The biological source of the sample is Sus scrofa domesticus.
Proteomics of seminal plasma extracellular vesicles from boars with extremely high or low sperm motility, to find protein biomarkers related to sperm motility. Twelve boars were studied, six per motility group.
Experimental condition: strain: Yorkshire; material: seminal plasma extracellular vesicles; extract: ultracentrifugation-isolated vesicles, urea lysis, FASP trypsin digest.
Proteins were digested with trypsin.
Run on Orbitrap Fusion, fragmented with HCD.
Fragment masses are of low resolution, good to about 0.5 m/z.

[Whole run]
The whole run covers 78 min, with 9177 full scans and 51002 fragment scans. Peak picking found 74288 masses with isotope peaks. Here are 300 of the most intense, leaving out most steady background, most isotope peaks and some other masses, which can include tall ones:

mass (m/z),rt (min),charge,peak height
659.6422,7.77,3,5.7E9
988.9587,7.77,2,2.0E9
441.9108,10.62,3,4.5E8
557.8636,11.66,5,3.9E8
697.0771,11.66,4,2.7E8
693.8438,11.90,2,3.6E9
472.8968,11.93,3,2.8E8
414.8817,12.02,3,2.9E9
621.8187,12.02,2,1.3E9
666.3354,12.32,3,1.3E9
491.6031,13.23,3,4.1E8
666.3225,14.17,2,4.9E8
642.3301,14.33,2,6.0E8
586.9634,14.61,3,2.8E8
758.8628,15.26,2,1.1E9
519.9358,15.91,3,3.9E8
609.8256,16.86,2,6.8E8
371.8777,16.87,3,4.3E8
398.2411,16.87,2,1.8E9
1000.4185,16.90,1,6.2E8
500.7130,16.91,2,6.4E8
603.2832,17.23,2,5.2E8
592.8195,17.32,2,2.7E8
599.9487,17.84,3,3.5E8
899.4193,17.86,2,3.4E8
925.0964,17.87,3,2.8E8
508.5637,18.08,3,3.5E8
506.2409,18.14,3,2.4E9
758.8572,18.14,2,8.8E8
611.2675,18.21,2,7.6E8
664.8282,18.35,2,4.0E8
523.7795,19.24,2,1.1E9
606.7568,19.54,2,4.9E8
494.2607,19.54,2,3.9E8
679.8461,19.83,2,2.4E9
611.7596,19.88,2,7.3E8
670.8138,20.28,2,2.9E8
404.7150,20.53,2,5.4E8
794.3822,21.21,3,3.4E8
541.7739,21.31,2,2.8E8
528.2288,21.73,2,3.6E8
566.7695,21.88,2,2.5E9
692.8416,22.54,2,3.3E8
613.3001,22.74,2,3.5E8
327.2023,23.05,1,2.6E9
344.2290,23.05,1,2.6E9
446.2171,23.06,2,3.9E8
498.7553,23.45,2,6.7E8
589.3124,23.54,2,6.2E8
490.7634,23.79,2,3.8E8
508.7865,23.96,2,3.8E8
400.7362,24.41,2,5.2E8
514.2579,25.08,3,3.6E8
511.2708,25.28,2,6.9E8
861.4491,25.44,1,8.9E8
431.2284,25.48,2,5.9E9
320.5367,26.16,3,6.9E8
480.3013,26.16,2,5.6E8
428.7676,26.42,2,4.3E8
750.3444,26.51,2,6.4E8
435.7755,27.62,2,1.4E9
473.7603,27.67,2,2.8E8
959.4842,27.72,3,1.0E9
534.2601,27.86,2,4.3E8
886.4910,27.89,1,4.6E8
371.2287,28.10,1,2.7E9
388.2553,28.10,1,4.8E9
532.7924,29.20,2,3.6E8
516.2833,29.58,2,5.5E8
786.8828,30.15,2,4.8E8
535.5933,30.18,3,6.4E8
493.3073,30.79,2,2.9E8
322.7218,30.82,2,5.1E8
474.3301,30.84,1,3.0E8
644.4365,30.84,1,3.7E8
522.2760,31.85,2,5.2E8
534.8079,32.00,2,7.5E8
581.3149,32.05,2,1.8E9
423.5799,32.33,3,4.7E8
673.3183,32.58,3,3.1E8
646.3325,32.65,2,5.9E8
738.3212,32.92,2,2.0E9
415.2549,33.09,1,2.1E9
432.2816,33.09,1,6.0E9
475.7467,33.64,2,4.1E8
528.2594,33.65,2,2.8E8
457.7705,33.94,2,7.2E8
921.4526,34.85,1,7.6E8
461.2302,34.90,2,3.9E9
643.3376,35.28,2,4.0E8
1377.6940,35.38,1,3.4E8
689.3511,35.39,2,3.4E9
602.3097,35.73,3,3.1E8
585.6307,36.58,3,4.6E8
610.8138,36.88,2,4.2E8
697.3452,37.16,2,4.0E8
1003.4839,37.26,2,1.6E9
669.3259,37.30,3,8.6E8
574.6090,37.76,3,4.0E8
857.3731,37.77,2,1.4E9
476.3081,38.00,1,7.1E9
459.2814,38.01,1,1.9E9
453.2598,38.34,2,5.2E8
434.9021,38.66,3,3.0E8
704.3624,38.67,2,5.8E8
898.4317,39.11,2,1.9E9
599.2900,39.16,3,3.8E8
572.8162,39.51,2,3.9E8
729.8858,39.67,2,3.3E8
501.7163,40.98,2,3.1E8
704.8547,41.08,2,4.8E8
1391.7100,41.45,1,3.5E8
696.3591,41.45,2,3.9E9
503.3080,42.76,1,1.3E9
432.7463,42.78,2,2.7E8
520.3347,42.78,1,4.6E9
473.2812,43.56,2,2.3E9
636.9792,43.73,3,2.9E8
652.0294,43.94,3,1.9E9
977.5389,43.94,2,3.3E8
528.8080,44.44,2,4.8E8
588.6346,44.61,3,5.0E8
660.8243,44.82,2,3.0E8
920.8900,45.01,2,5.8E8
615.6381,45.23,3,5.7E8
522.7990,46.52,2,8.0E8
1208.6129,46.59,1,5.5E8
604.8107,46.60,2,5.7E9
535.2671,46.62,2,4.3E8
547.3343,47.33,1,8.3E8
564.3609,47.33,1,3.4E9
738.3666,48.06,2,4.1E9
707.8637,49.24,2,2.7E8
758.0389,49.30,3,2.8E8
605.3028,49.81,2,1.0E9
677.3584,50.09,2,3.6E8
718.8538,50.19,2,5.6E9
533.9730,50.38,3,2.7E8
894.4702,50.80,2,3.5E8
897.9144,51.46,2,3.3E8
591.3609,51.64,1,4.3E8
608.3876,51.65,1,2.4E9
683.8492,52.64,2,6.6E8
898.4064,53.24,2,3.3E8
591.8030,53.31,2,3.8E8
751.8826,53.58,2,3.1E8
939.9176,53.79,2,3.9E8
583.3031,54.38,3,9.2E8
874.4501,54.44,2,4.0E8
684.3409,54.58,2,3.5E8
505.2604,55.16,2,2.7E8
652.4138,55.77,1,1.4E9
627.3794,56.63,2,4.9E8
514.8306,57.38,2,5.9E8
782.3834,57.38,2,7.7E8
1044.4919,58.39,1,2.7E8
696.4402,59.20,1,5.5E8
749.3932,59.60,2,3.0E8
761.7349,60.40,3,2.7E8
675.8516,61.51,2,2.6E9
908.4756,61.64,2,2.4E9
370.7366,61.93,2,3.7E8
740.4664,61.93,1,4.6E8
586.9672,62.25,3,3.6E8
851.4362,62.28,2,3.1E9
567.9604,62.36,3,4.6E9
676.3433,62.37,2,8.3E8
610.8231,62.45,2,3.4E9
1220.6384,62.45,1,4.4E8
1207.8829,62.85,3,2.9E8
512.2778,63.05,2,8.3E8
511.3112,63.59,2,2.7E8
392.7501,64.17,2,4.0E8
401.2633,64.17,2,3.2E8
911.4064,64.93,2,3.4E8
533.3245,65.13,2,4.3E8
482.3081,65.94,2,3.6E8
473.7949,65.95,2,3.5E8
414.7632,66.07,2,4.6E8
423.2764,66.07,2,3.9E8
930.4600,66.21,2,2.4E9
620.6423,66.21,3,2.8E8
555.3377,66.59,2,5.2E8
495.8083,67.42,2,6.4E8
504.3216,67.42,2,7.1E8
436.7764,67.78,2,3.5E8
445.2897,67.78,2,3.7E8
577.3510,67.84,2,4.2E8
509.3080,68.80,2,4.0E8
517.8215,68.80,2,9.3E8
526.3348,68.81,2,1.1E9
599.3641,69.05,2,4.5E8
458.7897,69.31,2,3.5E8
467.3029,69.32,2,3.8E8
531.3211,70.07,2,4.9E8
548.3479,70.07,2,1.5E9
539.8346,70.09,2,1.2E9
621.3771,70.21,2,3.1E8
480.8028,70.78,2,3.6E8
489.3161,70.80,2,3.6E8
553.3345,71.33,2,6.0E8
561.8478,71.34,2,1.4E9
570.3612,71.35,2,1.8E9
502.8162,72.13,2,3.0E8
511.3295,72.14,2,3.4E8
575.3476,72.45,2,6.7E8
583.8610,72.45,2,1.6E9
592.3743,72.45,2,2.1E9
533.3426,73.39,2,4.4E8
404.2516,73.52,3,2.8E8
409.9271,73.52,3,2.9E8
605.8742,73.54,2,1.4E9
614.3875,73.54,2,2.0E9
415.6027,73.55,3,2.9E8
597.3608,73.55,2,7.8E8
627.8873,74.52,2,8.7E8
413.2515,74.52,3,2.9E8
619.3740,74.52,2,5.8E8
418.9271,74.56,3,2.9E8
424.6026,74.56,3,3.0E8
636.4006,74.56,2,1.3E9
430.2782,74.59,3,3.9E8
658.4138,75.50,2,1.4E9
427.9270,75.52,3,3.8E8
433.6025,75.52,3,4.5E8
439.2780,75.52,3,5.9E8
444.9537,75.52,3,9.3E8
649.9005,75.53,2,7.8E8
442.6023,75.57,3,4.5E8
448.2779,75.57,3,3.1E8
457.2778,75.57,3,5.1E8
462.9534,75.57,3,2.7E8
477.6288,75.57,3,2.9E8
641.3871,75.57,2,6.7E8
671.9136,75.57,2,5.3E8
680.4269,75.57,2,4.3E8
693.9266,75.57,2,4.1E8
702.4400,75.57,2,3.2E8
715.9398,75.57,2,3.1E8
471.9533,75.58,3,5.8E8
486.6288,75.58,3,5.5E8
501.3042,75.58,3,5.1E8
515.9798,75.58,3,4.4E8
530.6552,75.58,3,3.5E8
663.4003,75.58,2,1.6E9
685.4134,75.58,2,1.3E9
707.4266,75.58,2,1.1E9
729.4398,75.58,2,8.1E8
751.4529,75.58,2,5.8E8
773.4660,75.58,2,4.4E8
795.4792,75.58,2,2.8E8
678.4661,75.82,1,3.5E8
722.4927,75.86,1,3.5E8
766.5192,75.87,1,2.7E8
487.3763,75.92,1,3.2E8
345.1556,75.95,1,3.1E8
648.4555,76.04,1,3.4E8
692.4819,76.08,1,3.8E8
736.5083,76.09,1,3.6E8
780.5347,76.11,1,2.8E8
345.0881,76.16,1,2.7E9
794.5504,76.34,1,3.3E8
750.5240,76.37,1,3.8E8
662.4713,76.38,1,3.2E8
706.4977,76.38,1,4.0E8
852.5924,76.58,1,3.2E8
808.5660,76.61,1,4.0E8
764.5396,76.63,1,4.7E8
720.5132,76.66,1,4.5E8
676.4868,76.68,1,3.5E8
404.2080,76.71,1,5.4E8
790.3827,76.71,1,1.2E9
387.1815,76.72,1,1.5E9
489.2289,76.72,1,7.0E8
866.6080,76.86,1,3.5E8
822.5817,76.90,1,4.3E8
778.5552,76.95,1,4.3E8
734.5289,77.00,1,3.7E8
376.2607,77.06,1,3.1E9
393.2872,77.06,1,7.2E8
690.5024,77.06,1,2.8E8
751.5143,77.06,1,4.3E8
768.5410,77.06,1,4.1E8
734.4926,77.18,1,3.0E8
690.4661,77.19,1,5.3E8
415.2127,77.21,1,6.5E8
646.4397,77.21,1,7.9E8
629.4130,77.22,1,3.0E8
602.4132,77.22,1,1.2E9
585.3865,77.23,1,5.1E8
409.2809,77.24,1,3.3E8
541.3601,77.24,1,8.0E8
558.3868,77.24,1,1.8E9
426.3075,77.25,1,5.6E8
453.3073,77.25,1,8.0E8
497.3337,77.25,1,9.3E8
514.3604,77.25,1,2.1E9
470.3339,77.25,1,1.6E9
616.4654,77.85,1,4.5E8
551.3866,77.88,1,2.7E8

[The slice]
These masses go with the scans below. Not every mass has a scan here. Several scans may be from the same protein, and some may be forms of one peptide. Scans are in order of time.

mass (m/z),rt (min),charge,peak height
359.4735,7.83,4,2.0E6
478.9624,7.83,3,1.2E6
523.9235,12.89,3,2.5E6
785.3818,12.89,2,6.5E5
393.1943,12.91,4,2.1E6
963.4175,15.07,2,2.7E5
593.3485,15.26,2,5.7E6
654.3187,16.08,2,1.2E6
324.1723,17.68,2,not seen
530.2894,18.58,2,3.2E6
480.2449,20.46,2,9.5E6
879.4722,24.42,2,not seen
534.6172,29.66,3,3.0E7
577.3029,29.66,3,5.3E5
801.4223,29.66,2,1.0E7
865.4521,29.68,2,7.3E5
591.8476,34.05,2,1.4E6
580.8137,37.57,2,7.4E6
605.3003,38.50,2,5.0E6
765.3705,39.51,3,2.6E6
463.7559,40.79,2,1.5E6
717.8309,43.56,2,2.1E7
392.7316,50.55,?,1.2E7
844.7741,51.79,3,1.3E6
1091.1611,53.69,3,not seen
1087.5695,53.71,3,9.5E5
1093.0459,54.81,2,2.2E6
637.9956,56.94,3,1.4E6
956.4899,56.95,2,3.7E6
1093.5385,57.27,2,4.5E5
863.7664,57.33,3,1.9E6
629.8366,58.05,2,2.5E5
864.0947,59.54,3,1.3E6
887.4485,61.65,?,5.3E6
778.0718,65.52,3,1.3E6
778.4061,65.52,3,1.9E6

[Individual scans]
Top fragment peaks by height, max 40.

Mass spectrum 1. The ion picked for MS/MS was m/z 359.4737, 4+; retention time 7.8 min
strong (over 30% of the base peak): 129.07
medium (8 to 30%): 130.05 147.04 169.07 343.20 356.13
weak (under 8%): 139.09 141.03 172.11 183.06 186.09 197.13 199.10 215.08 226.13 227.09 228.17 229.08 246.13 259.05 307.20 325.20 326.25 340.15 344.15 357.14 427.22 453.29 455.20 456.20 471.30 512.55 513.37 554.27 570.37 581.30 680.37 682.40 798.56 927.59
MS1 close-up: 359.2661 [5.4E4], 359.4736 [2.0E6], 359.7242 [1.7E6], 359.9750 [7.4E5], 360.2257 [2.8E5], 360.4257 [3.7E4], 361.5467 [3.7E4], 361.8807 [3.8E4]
Match: GKPKPEEVVKPVK
Estimated confidence: confident, 99%
Protein: BRO1 domain-containing protein BROX (BROX, A0A8D0LJL1)
Peak labels:
129.07  y1-H2O
169.07  b2-NH3
343.20  y3
147.04  y1
455.20  y8-H2O²⁺
186.09  b2
246.13  y2
325.20  y3-H2O
471.30  y4
172.11  y3²⁺

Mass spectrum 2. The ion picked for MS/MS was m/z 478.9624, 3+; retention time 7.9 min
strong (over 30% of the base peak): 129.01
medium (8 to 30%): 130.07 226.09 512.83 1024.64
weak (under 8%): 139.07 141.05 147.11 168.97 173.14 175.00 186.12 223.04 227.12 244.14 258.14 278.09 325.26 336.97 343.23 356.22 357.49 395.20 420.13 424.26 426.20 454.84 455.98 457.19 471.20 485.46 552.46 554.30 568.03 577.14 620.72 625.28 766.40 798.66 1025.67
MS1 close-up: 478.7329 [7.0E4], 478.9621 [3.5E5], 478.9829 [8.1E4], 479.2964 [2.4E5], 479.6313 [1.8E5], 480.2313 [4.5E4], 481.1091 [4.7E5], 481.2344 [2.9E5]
The same neutral mass as scan 1, at another charge and at about the same time. Shared peaks include that scan's b2, y1, y3 and y4.
Match: GKPKPEEVVKPVK
Estimated confidence: confident, 98%
Protein: BRO1 domain-containing protein BROX (BROX, A0A8D0LJL1)
Peak labels:
129.01  y1-H2O
1024.64  y9
512.83  y9²⁺
147.11  y1
343.23  y3
186.12  b2
1025.67  y9 M+1
471.20  y4
625.28  y11²⁺
325.26  y3-H2O
766.40  b7
552.46  y5-H2O

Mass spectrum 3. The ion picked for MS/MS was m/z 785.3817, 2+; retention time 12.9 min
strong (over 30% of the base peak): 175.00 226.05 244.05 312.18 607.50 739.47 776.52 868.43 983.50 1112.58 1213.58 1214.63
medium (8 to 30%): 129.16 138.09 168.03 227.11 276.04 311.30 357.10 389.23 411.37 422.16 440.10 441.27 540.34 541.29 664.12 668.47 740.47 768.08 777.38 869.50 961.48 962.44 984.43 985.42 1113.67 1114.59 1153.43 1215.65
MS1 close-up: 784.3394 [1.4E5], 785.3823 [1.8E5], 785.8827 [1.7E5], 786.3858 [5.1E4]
Match: ENITEDEAKEVHR
Estimated confidence: confident, 99%
Protein: BRO1 domain-containing protein BROX (BROX, A0A8D0LJL1)
Peak labels:
244.05  b2
776.52  precursor-H2O²⁺
175.00  y1
1213.58  y10
983.50  y8
607.50  y10²⁺
312.18  y2
1112.58  y9
868.43  y7
226.05  b2-H2O
739.47  y6
540.34  y4
411.37  y3
1113.67  y9 M+1
984.43  y8 M+1
440.10  b4-H2O
668.47  y5
664.12  y11²⁺
357.10  b3
869.50  y7 M+1
541.29  y4 M+1

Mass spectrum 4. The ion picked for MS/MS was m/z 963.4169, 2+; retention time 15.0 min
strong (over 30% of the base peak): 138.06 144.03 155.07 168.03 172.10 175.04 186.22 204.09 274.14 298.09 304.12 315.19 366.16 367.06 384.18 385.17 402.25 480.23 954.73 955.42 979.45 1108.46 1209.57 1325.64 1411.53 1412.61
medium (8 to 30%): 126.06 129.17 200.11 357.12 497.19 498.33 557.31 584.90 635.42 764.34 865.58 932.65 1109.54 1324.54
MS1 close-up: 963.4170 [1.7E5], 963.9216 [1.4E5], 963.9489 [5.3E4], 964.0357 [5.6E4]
Match: QADSLSDTENTETTEER
Estimated confidence: confident, 99%
Protein: Palmitoyltransferase (ZDHHC3, A0A8D1ENH3)
Peak labels:
1411.53  y12
1412.61  y12 M+1
385.17  b4-NH3
175.04  y1
172.10  a2
954.73  precursor-H2O²⁺
304.12  y2
384.18  b4-H2O
1209.57  y10
315.19  b3
1108.46  y9
979.45  y8
402.25  b4
298.09  b3-NH3
200.11  b2
865.58  y7
1324.54  y11
764.34  y6
498.33  b5-NH3
1109.54  y9 M+1
497.19  b5-H2O
635.42  y5

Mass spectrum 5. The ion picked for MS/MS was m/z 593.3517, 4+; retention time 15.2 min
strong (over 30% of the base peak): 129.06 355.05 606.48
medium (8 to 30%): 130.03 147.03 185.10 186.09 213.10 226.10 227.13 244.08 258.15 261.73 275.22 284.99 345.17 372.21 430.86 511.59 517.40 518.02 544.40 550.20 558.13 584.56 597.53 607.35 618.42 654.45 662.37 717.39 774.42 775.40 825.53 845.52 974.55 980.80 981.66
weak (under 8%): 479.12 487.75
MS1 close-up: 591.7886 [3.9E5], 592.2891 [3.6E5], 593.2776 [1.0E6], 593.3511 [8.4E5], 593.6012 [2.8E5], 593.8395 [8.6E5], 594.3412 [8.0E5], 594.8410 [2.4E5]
Match: GKPKPEEVVKPVKEPDIKPQK
Estimated confidence: fairly confident, 90%
Protein: BRO1 domain-containing protein BROX (BROX, A0A8D0LJL1)
Peak labels:
129.06  y1-H2O
355.05  y3-NH3
147.03  y1
980.80  y17²⁺
372.21  y3
275.22  y2
258.15  y2-NH3
825.53  y7

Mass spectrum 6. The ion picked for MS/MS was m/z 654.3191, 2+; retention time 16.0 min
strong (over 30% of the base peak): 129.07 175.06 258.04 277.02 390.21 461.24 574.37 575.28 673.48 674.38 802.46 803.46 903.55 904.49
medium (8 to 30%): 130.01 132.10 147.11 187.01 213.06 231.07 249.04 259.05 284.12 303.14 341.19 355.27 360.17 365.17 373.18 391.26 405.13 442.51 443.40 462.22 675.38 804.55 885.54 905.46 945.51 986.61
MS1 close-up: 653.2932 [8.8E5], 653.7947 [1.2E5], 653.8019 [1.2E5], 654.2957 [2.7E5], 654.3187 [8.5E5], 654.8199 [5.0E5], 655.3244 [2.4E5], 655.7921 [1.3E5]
Match: AGEM(ox)TEVLASQR
Estimated confidence: confident, 99%
Protein: SEC14 like lipid binding 2 (SEC14L2, A0A4X1VC47)
Peak labels:
574.37  y5
461.24  y4
673.48  y6
903.55  y8
802.46  y7
129.07  b2
258.04  b3
175.06  y1
390.21  y3
674.38  y6 M+1
575.28  y5 M+1
803.46  y7 M+1
405.13  b4
462.22  y4 M+1
373.18  y3-NH3
303.14  y2
885.54  y8-H2O

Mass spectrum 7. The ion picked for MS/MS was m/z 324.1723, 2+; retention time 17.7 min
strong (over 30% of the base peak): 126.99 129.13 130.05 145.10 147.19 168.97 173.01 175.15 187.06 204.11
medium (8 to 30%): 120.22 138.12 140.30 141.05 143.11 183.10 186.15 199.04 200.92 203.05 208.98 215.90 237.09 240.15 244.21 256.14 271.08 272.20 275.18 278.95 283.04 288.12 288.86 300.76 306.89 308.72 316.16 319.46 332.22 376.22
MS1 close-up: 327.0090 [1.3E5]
Match: AGSEVGK
Estimated confidence: tentative, 60%
Next best: none of these [tentative, 40%]
Protein: Signal recognition particle subunit SRP68 (A0A480K090), if the peptide is right
Peak labels:
204.11  y2
129.13  b2
147.19  y1
186.15  y2-H2O

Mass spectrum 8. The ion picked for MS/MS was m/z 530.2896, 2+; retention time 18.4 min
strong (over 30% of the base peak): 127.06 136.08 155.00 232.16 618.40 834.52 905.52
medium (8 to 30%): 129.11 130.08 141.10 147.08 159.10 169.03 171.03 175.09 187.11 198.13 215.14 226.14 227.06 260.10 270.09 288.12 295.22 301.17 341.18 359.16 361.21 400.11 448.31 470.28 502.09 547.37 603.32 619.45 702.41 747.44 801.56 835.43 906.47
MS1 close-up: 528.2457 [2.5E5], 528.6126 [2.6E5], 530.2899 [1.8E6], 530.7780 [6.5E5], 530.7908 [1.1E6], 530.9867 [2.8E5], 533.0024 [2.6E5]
Match: GPASEAVSTIK
Estimated confidence: confident, 99%
Protein: CEA cell adhesion molecule 20 (A0A8D1I0W5)
Peak labels:
155.00  b2
127.06  a2
834.52  y8
905.52  y9
618.40  y6
835.43  y8 M+1
226.14  b3
260.10  y2
448.31  y4
129.11  y1-H2O
147.08  y1
747.44  y7
906.47  y9 M+1
547.37  y5
619.45  y6 M+1
502.09  y10²⁺
295.22  b4-H2O
198.13  a3
361.21  y3

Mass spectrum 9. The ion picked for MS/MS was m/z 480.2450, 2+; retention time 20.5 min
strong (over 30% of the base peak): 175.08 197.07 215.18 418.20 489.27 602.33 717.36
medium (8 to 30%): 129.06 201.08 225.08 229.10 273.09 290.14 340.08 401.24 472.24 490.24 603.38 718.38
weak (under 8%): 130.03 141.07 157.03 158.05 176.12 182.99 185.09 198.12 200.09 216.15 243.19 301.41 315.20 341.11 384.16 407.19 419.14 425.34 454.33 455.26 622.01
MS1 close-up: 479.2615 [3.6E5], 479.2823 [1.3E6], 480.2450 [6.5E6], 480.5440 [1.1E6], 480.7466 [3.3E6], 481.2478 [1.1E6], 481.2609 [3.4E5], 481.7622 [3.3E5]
Match: ELDLAQDR
Estimated confidence: confident, 99%
Protein: D-dopachrome decarboxylase (DDT, A0A8W4FG18)
Peak labels:
489.27  y4
717.36  y6
215.18  a2
175.08  y1
602.33  y5
418.20  y3
225.08  b2-H2O
340.08  b3-H2O
718.38  y6 M+1
490.24  y4 M+1
603.38  y5 M+1
290.14  y2
401.24  y3-NH3
273.09  y2-NH3
419.14  y3 M+1
158.05  y1-NH3
157.03  y1-H2O
243.19  b2

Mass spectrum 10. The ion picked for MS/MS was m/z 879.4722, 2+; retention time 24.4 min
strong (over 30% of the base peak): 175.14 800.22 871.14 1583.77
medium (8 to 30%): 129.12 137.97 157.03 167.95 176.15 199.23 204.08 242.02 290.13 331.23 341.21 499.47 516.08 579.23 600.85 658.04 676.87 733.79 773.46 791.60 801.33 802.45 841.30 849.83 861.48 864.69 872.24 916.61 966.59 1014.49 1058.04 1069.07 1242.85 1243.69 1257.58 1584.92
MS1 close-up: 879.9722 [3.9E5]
Match: RLC(cam)AATASILGKPEDR
Estimated confidence: fairly confident, 90%
Protein: D-dopachrome decarboxylase (DDT, A0A8W4FG18)
Peak labels:
175.14  y1
1583.77  b15
516.08  y4
157.03  y1-H2O
290.13  y2
1242.85  b12
242.02  a2
1584.92  b15 M+1
1014.49  y9
129.12  a1
1257.58  y12

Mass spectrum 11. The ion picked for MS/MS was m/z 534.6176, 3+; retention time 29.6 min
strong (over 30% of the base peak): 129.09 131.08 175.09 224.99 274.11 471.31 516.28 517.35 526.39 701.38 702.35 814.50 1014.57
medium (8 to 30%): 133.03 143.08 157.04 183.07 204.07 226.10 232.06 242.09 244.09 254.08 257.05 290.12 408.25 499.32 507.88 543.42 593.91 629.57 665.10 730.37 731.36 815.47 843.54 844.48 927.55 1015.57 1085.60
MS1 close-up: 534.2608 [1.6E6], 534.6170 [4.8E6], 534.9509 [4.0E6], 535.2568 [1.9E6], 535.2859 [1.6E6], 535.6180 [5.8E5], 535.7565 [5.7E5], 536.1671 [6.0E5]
Against scan 10, the neutral mass is about 156.10 Da lighter. The peaks in common include scan 10's y1, y2, y4 and y9.
Match: LC(cam)AATASILGKPEDR
Estimated confidence: confident, 99%
Protein: D-dopachrome decarboxylase (DDT, A0A8W4FG18)
Peak labels:
701.38  y6
814.50  y7
516.28  y4
175.09  y1
274.11  b2
702.35  y6 M+1
1014.57  y9
815.47  y7 M+1
665.10  y13²⁺
290.12  y2
629.57  y12²⁺
1015.57  y9 M+1
593.91  y11²⁺
1085.60  y10
157.04  y1-H2O
507.88  y9²⁺
543.42  y10²⁺
927.55  y8

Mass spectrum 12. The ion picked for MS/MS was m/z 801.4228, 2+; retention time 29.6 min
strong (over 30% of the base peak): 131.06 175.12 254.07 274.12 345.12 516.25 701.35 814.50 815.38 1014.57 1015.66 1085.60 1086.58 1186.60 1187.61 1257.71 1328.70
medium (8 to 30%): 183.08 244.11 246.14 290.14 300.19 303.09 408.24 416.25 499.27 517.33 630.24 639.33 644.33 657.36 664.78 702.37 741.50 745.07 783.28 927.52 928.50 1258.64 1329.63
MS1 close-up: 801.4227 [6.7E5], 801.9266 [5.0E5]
Same neutral mass as scan 11, at another charge and at about the same time. Shared peaks include scan 11's y2, y4, y6, y7, y8, y9, y10 and y13²⁺.
Match: LC(cam)AATASILGKPEDR
Estimated confidence: confident, 99%
Protein: D-dopachrome decarboxylase (DDT, A0A8W4FG18)
Peak labels:
516.25  y4
701.35  y6
1014.57  y9
814.50  y7
1186.60  y11
345.12  b3
274.12  b2
1085.60  y10
175.12  y1
1257.71  y12
1015.66  y9 M+1
1187.61  y11 M+1
815.38  y7 M+1
1328.70  y13
1329.63  y13 M+1
927.52  y8
499.27  b5-H2O
290.14  y2
702.37  y6 M+1
416.25  b4
246.14  a2
1258.64  y12 M+1
745.07  y14²⁺
644.33  y5
664.78  y13²⁺
928.50  y8 M+1

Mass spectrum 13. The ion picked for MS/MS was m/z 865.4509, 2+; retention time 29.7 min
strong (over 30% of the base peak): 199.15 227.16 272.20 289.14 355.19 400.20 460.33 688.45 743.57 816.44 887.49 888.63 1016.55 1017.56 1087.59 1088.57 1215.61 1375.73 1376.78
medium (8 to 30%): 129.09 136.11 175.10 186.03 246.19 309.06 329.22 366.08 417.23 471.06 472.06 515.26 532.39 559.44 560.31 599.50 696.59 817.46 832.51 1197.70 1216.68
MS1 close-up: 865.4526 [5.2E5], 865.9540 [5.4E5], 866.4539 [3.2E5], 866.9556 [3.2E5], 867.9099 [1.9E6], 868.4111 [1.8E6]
Match: IIQC(cam)QAEAQEVTIAR
Estimated confidence: confident, 99%
Protein: BRO1 domain-containing protein BROX (BROX, A0A8D0LJL1)
Peak labels:
1087.59  y10
199.15  a2
1016.55  y9
887.49  y8
1375.73  y12
460.33  y4
227.16  b2
1215.61  y11
816.44  y7
688.45  y6
1088.57  y10 M+1
355.19  b3
888.63  y8 M+1
1017.56  y9 M+1
1376.78  y12 M+1
246.19  y2
817.46  y7 M+1
1216.68  y11 M+1
175.10  y1
559.44  y5
599.50  y11-H2O²⁺
515.26  b4
1197.70  y11-H2O

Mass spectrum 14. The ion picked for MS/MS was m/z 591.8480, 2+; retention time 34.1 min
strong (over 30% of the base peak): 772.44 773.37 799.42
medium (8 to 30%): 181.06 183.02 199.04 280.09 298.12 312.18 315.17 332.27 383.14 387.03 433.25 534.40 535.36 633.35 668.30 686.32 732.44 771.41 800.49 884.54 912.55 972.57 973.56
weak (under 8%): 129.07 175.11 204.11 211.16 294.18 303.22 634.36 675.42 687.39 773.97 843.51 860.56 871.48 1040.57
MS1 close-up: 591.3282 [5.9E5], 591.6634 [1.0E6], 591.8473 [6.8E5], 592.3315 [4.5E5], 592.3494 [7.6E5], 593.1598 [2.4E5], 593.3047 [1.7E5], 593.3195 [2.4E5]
Match: IPTVPTSAQLR
Estimated confidence: confident, 99%
Protein: Sperm-associated antigen 1 (SPAG1, A0A4X1TWJ1)
Peak labels:
772.44  y7
773.37  y7 M+1
972.57  y9
183.02  a2
312.18  b3
383.14  a4
387.03  y7²⁺
973.56  y9 M+1
294.18  b3-H2O
871.48  y8
175.11  y1
211.16  b2
675.42  y6

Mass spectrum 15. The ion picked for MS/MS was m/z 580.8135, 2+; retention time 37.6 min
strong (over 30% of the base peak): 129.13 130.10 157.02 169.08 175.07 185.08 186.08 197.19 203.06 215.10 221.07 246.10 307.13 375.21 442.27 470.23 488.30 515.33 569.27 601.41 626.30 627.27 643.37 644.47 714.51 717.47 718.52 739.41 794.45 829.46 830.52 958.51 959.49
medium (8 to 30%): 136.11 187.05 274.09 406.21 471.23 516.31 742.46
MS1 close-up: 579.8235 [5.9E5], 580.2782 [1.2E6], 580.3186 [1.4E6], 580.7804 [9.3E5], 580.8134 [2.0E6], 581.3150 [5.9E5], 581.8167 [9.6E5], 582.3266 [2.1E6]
Match: TTEDLILEAR
Estimated confidence: confident, 99%
Protein: CEA cell adhesion molecule 20 (A0A8D1I0W5)
Peak labels:
175.07  y1 or a2
488.30  y4
958.51  y8
246.10  y2
829.46  y7
601.41  y5
203.06  b2
714.51  y6
375.21  y3
185.08  b2-H2O
959.49  y8 M+1
830.52  y7 M+1
406.21  y7-H2O²⁺

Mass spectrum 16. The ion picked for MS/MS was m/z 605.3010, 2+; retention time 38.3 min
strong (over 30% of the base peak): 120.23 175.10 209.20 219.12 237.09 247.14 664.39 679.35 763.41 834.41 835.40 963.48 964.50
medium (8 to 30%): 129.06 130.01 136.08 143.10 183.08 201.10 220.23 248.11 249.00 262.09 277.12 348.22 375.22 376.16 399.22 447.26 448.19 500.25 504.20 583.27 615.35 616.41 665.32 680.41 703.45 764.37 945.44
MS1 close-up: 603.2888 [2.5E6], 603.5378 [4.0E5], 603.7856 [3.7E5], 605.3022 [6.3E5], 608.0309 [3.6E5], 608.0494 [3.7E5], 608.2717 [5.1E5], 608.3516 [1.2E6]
Match: VFEAVC(cam)ELSR
Estimated confidence: confident, 99%
Protein: Rho family-interacting cell polarization regulator 1 (RIPOR1, A0A8D1I4M5)
Peak labels:
219.12  a2
963.48  y8
834.41  y7
247.14  b2
664.39  y5
175.10  y1
964.50  y8 M+1
763.41  y6
120.23  imm. F
348.22  a3
665.32  y5 M+1
376.16  b3
764.37  y6 M+1
504.20  y4
375.22  y3
262.09  y2
945.44  y8-H2O
447.26  b4

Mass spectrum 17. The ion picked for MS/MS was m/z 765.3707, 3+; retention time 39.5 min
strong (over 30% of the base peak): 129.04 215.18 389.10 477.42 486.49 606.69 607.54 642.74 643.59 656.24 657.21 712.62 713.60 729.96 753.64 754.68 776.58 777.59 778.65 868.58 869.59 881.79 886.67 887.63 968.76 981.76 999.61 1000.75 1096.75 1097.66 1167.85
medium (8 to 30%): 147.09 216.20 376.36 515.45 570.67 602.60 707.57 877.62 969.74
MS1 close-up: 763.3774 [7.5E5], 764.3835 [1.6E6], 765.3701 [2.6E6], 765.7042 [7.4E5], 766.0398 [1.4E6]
Match: ELDDRADALQAGASQFETSAAK
Estimated confidence: confident, 99%
Protein: Vesicle associated membrane protein 3 (VAMP3, A0A287BEC7)
Peak labels:
999.61  b9
753.64  y7
886.67  b8
968.76  y9
606.69  y6
1096.75  y11
477.42  y5
1097.66  y11 M+1
1167.85  y12
887.63  b8 M+1
1000.75  b9 M+1
881.79  y8
754.68  y7 M+1
981.76  b9-H2O
969.74  y9 M+1
707.57  b14²⁺
376.36  y4

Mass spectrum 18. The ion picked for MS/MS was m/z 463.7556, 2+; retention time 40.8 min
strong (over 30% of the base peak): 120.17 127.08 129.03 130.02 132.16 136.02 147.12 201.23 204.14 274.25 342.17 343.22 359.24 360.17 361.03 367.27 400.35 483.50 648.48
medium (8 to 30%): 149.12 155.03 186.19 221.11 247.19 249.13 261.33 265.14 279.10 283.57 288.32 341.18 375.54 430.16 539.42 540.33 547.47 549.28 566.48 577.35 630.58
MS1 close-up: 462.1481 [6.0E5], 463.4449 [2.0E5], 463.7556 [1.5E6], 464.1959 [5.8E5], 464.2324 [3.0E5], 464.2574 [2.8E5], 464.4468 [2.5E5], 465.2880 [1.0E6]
Match: KGTIM(ox)TFL
Estimated confidence: leaning, 75%
Next best: none of these [doubtful, 25%]
Protein: D-dopachrome decarboxylase (DDT, A0A8W4FG18), if the peptide is right
Peak labels:
120.17  imm. F
132.16  y1
400.35  b4
648.48  b6
547.47  b5
186.19  b2
279.10  y2
261.33  y2-H2O

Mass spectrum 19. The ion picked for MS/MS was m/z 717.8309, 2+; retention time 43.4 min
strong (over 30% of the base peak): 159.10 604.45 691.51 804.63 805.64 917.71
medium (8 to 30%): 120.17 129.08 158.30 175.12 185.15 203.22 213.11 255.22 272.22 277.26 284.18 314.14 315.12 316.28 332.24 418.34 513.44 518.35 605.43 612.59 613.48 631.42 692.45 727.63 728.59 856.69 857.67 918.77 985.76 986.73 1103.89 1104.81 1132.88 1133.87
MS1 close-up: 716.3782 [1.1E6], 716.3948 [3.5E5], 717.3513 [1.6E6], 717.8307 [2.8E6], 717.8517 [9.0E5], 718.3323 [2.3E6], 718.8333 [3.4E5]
Match: DSEWILSGEAGDR
Estimated confidence: confident, 99%
Protein: CD151 molecule (Raph blood group) (A0A8D0NRK8)
Peak labels:
804.63  y8
691.51  y7
917.71  y9
159.10  imm. W
805.64  y8 M+1
604.45  y6
272.22  y2-H2O
175.12  a2 or y1
332.24  b3
692.45  y7 M+1
918.77  y9 M+1
518.35  b4
185.15  b2-H2O
418.34  y4
203.22  b2
158.30  y1-NH3
605.43  y6 M+1
631.42  b5

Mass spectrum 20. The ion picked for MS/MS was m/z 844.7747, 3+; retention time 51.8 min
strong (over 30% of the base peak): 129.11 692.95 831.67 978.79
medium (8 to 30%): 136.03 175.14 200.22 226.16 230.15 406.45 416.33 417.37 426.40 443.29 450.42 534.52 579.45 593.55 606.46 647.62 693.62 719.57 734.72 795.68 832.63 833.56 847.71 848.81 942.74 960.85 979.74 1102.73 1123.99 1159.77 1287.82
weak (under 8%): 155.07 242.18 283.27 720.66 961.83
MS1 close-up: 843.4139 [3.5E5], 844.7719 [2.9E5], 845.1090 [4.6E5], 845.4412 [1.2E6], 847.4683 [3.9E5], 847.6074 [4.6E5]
Match: KIPQGPPEIYSDTQFPSLQSTAK
Estimated confidence: fairly confident, 90%
Protein: CDV3 homolog (CDV3, A0A8D1R4B9)
Peak labels:
831.67  y8
978.79  y9
832.63  y8 M+1
942.74  b9-H2O
406.45  y4
960.85  b9
847.71  b8
979.74  y9 M+1
534.52  y5
1123.99  b10
734.72  y7
450.42  b4-NH3
647.62  y6
593.55  a6
961.83  b9 M+1

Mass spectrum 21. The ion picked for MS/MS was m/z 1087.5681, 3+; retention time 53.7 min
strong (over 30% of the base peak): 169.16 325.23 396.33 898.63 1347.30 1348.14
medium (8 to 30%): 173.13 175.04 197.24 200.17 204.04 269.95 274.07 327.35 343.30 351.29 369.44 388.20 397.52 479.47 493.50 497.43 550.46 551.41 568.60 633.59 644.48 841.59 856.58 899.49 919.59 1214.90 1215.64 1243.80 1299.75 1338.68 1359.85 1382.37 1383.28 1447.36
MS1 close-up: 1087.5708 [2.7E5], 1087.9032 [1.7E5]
Match: TAPVQAPPAPVVVSETPEPTMTSGVYRPPGAR via the M+1 peak
Estimated confidence: fairly confident, 90%
Protein: CDV3 homolog (CDV3, A0A8D1R4B9)
Peak labels:
898.63  y26³⁺ or y8-NH3
550.46  b6-H2O
1382.37  y27²⁺ or b27²⁺
497.43  y5 or b5
568.60  b6
327.35  y6²⁺
175.04  y1
479.47  b5-H2O or y5-H2O
173.13  b2
369.44  b4
351.29  b4-H2O

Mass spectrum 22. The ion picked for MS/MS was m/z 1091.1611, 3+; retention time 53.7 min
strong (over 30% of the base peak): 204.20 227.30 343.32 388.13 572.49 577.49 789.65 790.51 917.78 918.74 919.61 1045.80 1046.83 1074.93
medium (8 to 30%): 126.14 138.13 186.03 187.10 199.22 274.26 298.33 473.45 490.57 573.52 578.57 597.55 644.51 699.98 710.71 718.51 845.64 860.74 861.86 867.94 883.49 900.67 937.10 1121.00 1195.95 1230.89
Match: ILAPGEEENLEIEDDEDEGGAGAGAPDSFPAR via the M+1 peak
Estimated confidence: fairly confident, 90%
Protein: Axin interactor, dorsalization-associated protein (AIDA, A0A8D2A3E5)
Peak labels:
1045.80  y11
789.65  y7
917.78  y9 or y19²⁺
343.32  y3
1046.83  y11 M+1
577.49  y5
227.30  b2
900.67  y9-NH3
1195.95  b11
473.45  y4-NH3
490.57  y4
1230.89  y14
298.33  b3
860.74  y8
710.71  b7

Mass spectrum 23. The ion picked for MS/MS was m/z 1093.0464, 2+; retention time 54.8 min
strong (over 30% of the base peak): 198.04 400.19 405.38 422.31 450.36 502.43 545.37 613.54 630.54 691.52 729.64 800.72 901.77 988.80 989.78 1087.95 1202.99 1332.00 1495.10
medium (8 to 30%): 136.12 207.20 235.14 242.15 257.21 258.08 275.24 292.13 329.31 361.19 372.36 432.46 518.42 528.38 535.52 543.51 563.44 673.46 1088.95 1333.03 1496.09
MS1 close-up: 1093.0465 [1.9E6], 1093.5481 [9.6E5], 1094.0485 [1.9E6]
Match: YAGSALQYEDVSTAVQNLQK
Estimated confidence: confident, 99%
Protein: Vesicle trafficking 1 (VTA1, A0A8D0P8C3)
Peak labels:
988.80  y9
630.54  y5
729.64  y6
502.43  y4
545.37  b6-H2O
1332.00  y12
1495.10  y13
800.72  y7
450.36  b5
1202.99  y11
901.77  y8
989.78  y9 M+1
691.52  b7
1087.95  y10
1496.09  y13 M+1
275.24  y2
1333.03  y12 M+1
235.14  b2
563.44  b6
432.46  b5-H2O
292.13  b3
535.52  a6
361.19  b4-H2O
673.46  b7-H2O
257.21  y2-H2O
1088.95  y10 M+1
207.20  a2

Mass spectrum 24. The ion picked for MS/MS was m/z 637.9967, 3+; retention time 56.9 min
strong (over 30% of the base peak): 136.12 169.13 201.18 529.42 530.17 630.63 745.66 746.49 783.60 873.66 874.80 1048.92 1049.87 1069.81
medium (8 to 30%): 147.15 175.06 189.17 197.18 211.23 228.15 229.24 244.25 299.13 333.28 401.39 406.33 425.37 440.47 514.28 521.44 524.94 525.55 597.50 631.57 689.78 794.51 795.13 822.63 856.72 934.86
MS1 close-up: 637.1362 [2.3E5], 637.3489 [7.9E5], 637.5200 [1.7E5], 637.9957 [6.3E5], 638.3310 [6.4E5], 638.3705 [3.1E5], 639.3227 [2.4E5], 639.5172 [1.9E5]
Match: DLN(deam)GIDLTPVQDTPVASR
Estimated confidence: fairly confident, 95%
Protein: Axin interactor, dorsalization-associated protein (AIDA, A0A8D2A3E5)
Peak labels:
201.18  a2
529.42  y5
873.66  y8
745.66  y7
630.63  y6
1069.81  y10
746.49  y7 M+1
874.80  y8 M+1
333.28  y3
401.39  b4
211.23  b2-H2O
514.28  b5
631.57  y6 M+1
244.25  y2-H2O
856.72  y8-NH3

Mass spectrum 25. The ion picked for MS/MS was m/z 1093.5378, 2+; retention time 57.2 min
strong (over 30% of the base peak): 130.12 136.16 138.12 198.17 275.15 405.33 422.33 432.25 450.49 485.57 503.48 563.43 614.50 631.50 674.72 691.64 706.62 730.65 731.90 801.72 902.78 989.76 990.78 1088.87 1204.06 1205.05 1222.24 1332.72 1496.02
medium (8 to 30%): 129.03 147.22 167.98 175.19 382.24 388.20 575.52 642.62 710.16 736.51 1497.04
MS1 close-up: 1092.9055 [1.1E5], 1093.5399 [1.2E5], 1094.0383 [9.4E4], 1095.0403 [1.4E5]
Against scan 23, the neutral mass is about 0.98 Da heavier. Shared peaks include that scan's b5, b6, b7 and y2.
Match: YAGSALQYEDVSTAVQN(deam)LQK
Estimated confidence: fairly confident, 95%
Protein: Vesicle trafficking 1 (VTA1, A0A8D0P8C3)
Peak labels:
631.50  y5
989.76  y9
503.48  y4
1204.06  y11
730.65  y6
1496.02  y13
990.78  y9 M+1
563.43  b6
902.78  y8
1088.87  y10
691.64  b7
275.15  y2
1332.72  y12
801.72  y7
1205.05  y11 M+1
450.49  b5
485.57  y4-H2O
388.20  y3
147.22  y1
1497.04  y13 M+1

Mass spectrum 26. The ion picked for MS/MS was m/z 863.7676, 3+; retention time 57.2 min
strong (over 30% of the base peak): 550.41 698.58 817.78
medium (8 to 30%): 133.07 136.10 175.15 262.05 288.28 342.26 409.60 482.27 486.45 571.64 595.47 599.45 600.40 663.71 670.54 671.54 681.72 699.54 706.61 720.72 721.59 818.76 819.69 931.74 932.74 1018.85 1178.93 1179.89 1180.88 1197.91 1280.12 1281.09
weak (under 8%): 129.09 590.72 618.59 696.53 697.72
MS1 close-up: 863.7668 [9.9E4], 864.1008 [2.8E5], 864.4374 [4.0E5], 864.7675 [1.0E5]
Match: YNAHLVPEDGTLTC(cam)SNPGIYVLR
Estimated confidence: confident, 99%
Protein: SEC14 like lipid binding 2 (SEC14L2, A0A4X1VC47)
Peak labels:
817.78  y7
698.58  b6
550.41  y4
818.76  y7 M+1
1018.85  y9
599.45  b5 or b11²⁺
1178.93  y10
931.74  y8
699.54  b6 M+1
1280.12  y11
1179.89  y10 M+1
175.15  y1
670.54  a6
932.74  y8 M+1
1281.09  y11 M+1
720.72  y6
288.28  y2
1197.91  b11
706.61  b13²⁺
409.60  y7²⁺
486.45  b4
663.71  y5

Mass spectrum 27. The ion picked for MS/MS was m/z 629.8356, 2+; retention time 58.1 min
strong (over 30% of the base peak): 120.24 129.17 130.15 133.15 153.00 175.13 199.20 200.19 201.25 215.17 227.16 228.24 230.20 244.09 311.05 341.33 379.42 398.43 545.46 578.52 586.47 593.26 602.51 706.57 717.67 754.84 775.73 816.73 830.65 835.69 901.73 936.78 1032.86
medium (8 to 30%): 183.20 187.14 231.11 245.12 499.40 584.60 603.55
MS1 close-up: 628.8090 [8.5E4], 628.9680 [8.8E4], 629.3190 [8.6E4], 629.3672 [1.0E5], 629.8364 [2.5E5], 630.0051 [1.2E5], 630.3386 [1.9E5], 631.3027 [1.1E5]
Match: ILMALDGPSWR
Estimated confidence: confident, 98%
Protein: Sperm-associated antigen 1 (SPAG1, A0A4X1TWJ1)
Peak labels:
602.51  y5
199.20  a2
227.16  b2
1032.86  y9
175.13  y1
830.65  y7
717.67  y6
901.73  y8
545.46  y4
584.60  y5-H2O
603.55  y5 M+1

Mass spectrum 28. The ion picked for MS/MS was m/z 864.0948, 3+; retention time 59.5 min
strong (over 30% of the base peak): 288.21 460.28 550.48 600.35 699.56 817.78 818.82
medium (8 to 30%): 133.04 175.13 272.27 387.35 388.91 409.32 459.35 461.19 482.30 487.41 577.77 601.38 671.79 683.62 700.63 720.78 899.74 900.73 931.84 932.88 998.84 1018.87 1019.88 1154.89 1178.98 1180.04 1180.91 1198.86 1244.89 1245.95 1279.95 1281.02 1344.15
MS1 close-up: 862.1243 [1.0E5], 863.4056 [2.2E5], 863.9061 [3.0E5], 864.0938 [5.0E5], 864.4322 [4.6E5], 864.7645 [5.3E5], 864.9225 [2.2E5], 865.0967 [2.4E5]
Compared with scan 26, the neutral mass is about 0.98 Da heavier. Recurring here: that scan's y2, y4, y6, y7, y8, y9, y10 and y11.
Match: YN(deam)AHLVPEDGTLTC(cam)SNPGIYVLR
Estimated confidence: fairly confident, 95%
Protein: SEC14 like lipid binding 2 (SEC14L2, A0A4X1VC47)
Peak labels:
817.78  y7
699.56  b6
818.82  y7 M+1
550.48  y4
288.21  y2
700.63  b6 M+1
1178.98  y10
1018.87  y9
1279.95  y11
720.78  y6
931.84  y8
1180.04  y10 M+1
387.35  y3
1198.86  b11
932.88  y8 M+1
487.41  b4
1281.02  y11 M+1

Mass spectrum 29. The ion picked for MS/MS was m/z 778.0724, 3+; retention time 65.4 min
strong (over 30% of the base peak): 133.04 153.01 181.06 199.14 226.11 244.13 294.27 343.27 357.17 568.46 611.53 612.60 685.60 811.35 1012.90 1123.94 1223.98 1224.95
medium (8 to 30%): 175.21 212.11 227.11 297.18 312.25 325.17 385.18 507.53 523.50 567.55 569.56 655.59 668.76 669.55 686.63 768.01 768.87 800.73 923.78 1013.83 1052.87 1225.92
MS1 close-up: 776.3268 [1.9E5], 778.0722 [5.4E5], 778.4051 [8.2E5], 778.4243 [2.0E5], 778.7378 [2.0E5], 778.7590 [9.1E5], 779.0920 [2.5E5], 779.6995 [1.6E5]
Match: ENVQDVLPTLPNPDDHFLLR
Estimated confidence: fairly confident, 90%
Protein: SEC14 like lipid binding 2 (SEC14L2, A0A4X1VC47)
Peak labels:
1223.98  y10
244.13  b2
1012.90  y8
1224.95  y10 M+1
612.60  y10²⁺
343.27  b3
685.60  y5 or b6
568.46  b5-H2O
1013.83  y8 M+1
768.01  y13²⁺
800.73  y6
175.21  y1

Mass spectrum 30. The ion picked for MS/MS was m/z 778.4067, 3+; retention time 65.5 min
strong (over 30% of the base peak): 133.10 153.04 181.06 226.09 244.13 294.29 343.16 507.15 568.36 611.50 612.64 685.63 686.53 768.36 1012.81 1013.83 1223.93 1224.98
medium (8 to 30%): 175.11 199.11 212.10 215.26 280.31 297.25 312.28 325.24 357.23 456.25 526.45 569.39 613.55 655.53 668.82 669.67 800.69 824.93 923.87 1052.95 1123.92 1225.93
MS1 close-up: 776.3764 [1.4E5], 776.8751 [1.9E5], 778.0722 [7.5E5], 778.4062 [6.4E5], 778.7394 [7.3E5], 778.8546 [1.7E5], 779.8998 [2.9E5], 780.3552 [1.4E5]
Match: ENVQDVLPTLPNPDDHFLLR via the M+1 peak
Estimated confidence: fairly confident, 90%
Protein: SEC14 like lipid binding 2 (SEC14L2, A0A4X1VC47)
Peak labels:
1223.93  y10
244.13  b2
1224.98  y10 M+1
1012.81  y8
612.64  y10²⁺
768.36  y13²⁺
568.36  b5-H2O
1013.83  y8 M+1
685.63  y5
507.15  y8²⁺
325.24  b3-H2O
569.39  b5-H2O M+1
800.69  y6
175.11  y1

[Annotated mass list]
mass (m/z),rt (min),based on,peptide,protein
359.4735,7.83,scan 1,GKPKPEEVVKPVK,BROX
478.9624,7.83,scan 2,GKPKPEEVVKPVK,BROX
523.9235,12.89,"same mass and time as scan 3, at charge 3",ENITEDEAKEVHR,BROX
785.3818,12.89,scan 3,ENITEDEAKEVHR,BROX
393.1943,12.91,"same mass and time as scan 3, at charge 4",ENITEDEAKEVHR,BROX
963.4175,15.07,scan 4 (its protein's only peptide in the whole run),QADSLSDTENTETTEER,ZDHHC3 (rests on one peptide)
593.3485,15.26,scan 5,GKPKPEEVVKPVKEPDIKPQK,BROX
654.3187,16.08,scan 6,AGEM(ox)TEVLASQR,SEC14L2
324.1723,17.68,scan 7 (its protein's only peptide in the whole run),AGSEVGK (uncertain),"Signal recognition particle subunit SRP68 (A0A480K090), if the peptide is right (rests on one peptide)"
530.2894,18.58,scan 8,GPASEAVSTIK,CEA cell adhesion molecule 20 (A0A8D1I0W5)
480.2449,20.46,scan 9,ELDLAQDR,DDT
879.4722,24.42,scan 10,RLC(cam)AATASILGKPEDR,DDT
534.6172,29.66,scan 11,LC(cam)AATASILGKPEDR,DDT
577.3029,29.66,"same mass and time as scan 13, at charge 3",IIQC(cam)QAEAQEVTIAR,BROX
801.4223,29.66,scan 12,LC(cam)AATASILGKPEDR,DDT
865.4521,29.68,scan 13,IIQC(cam)QAEAQEVTIAR,BROX
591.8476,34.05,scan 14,IPTVPTSAQLR,SPAG1
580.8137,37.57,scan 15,TTEDLILEAR,CEA cell adhesion molecule 20 (A0A8D1I0W5)
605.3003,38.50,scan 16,VFEAVC(cam)ELSR,RIPOR1
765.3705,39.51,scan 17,ELDDRADALQAGASQFETSAAK,VAMP3
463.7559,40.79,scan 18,KGTIM(ox)TFL (uncertain),"DDT, if the peptide is right"
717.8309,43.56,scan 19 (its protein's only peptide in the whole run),DSEWILSGEAGDR,CD151 molecule (Raph blood group) (A0A8D0NRK8) (rests on one peptide)
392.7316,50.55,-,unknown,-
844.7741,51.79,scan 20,KIPQGPPEIYSDTQFPSLQSTAK,CDV3
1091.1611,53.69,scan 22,ILAPGEEENLEIEDDEDEGGAGAGAPDSFPAR via the M+1 peak,AIDA
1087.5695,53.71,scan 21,TAPVQAPPAPVVVSETPEPTMTSGVYRPPGAR via the M+1 peak,CDV3
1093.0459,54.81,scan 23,YAGSALQYEDVSTAVQNLQK,VTA1
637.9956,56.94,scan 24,DLN(deam)GIDLTPVQDTPVASR,AIDA
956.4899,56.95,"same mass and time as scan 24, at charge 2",DLN(deam)GIDLTPVQDTPVASR,AIDA
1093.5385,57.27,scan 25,YAGSALQYEDVSTAVQN(deam)LQK,VTA1
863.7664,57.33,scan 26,YNAHLVPEDGTLTC(cam)SNPGIYVLR,SEC14L2
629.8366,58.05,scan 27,ILMALDGPSWR,SPAG1
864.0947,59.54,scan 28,YN(deam)AHLVPEDGTLTC(cam)SNPGIYVLR,SEC14L2
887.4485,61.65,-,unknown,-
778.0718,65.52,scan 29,ENVQDVLPTLPNPDDHFLLR,SEC14L2
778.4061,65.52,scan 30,ENVQDVLPTLPNPDDHFLLR via the M+1 peak,SEC14L2

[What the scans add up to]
- Scans 1, 2, 3, 5 and 13: 4 peptides of BRO1 domain-containing protein BROX (BROX, A0A8D0LJL1). These scans cover residues 141-153, 192-206 and 392-412 of its 419 residues.
- Scans 6, 26, 28, 29 and 30: 3 peptides of SEC14 like lipid binding 2 (SEC14L2, A0A4X1VC47). These scans cover residues 21-40 and 330-364 of its 468 residues.
- Scans 8 and 15: 2 peptides of CEA cell adhesion molecule 20 (A0A8D1I0W5). These scans cover residues 361-371 and 487-496 of its 599 residues.
- Scans 9, 10, 11 and 12: 3 peptides of D-dopachrome decarboxylase (DDT, A0A8W4FG18). These scans cover residues 22-37 and 88-95 of its 118 residues. Scan 18 may belong here too.
- Scans 14 and 27: 2 peptides of Sperm-associated antigen 1 (SPAG1, A0A4X1TWJ1). These scans cover residues 588-598 and 604-614 of its 948 residues.
- Scans 20 and 21: 2 peptides of CDV3 homolog (CDV3, A0A8D1R4B9). These scans cover residues 150-181 and 187-209 of its 264 residues.
- Scans 22 and 24: 2 peptides of Axin interactor, dorsalization-associated protein (AIDA, A0A8D2A3E5). These scans cover residues 163-194 and 238-255 of its 349 residues.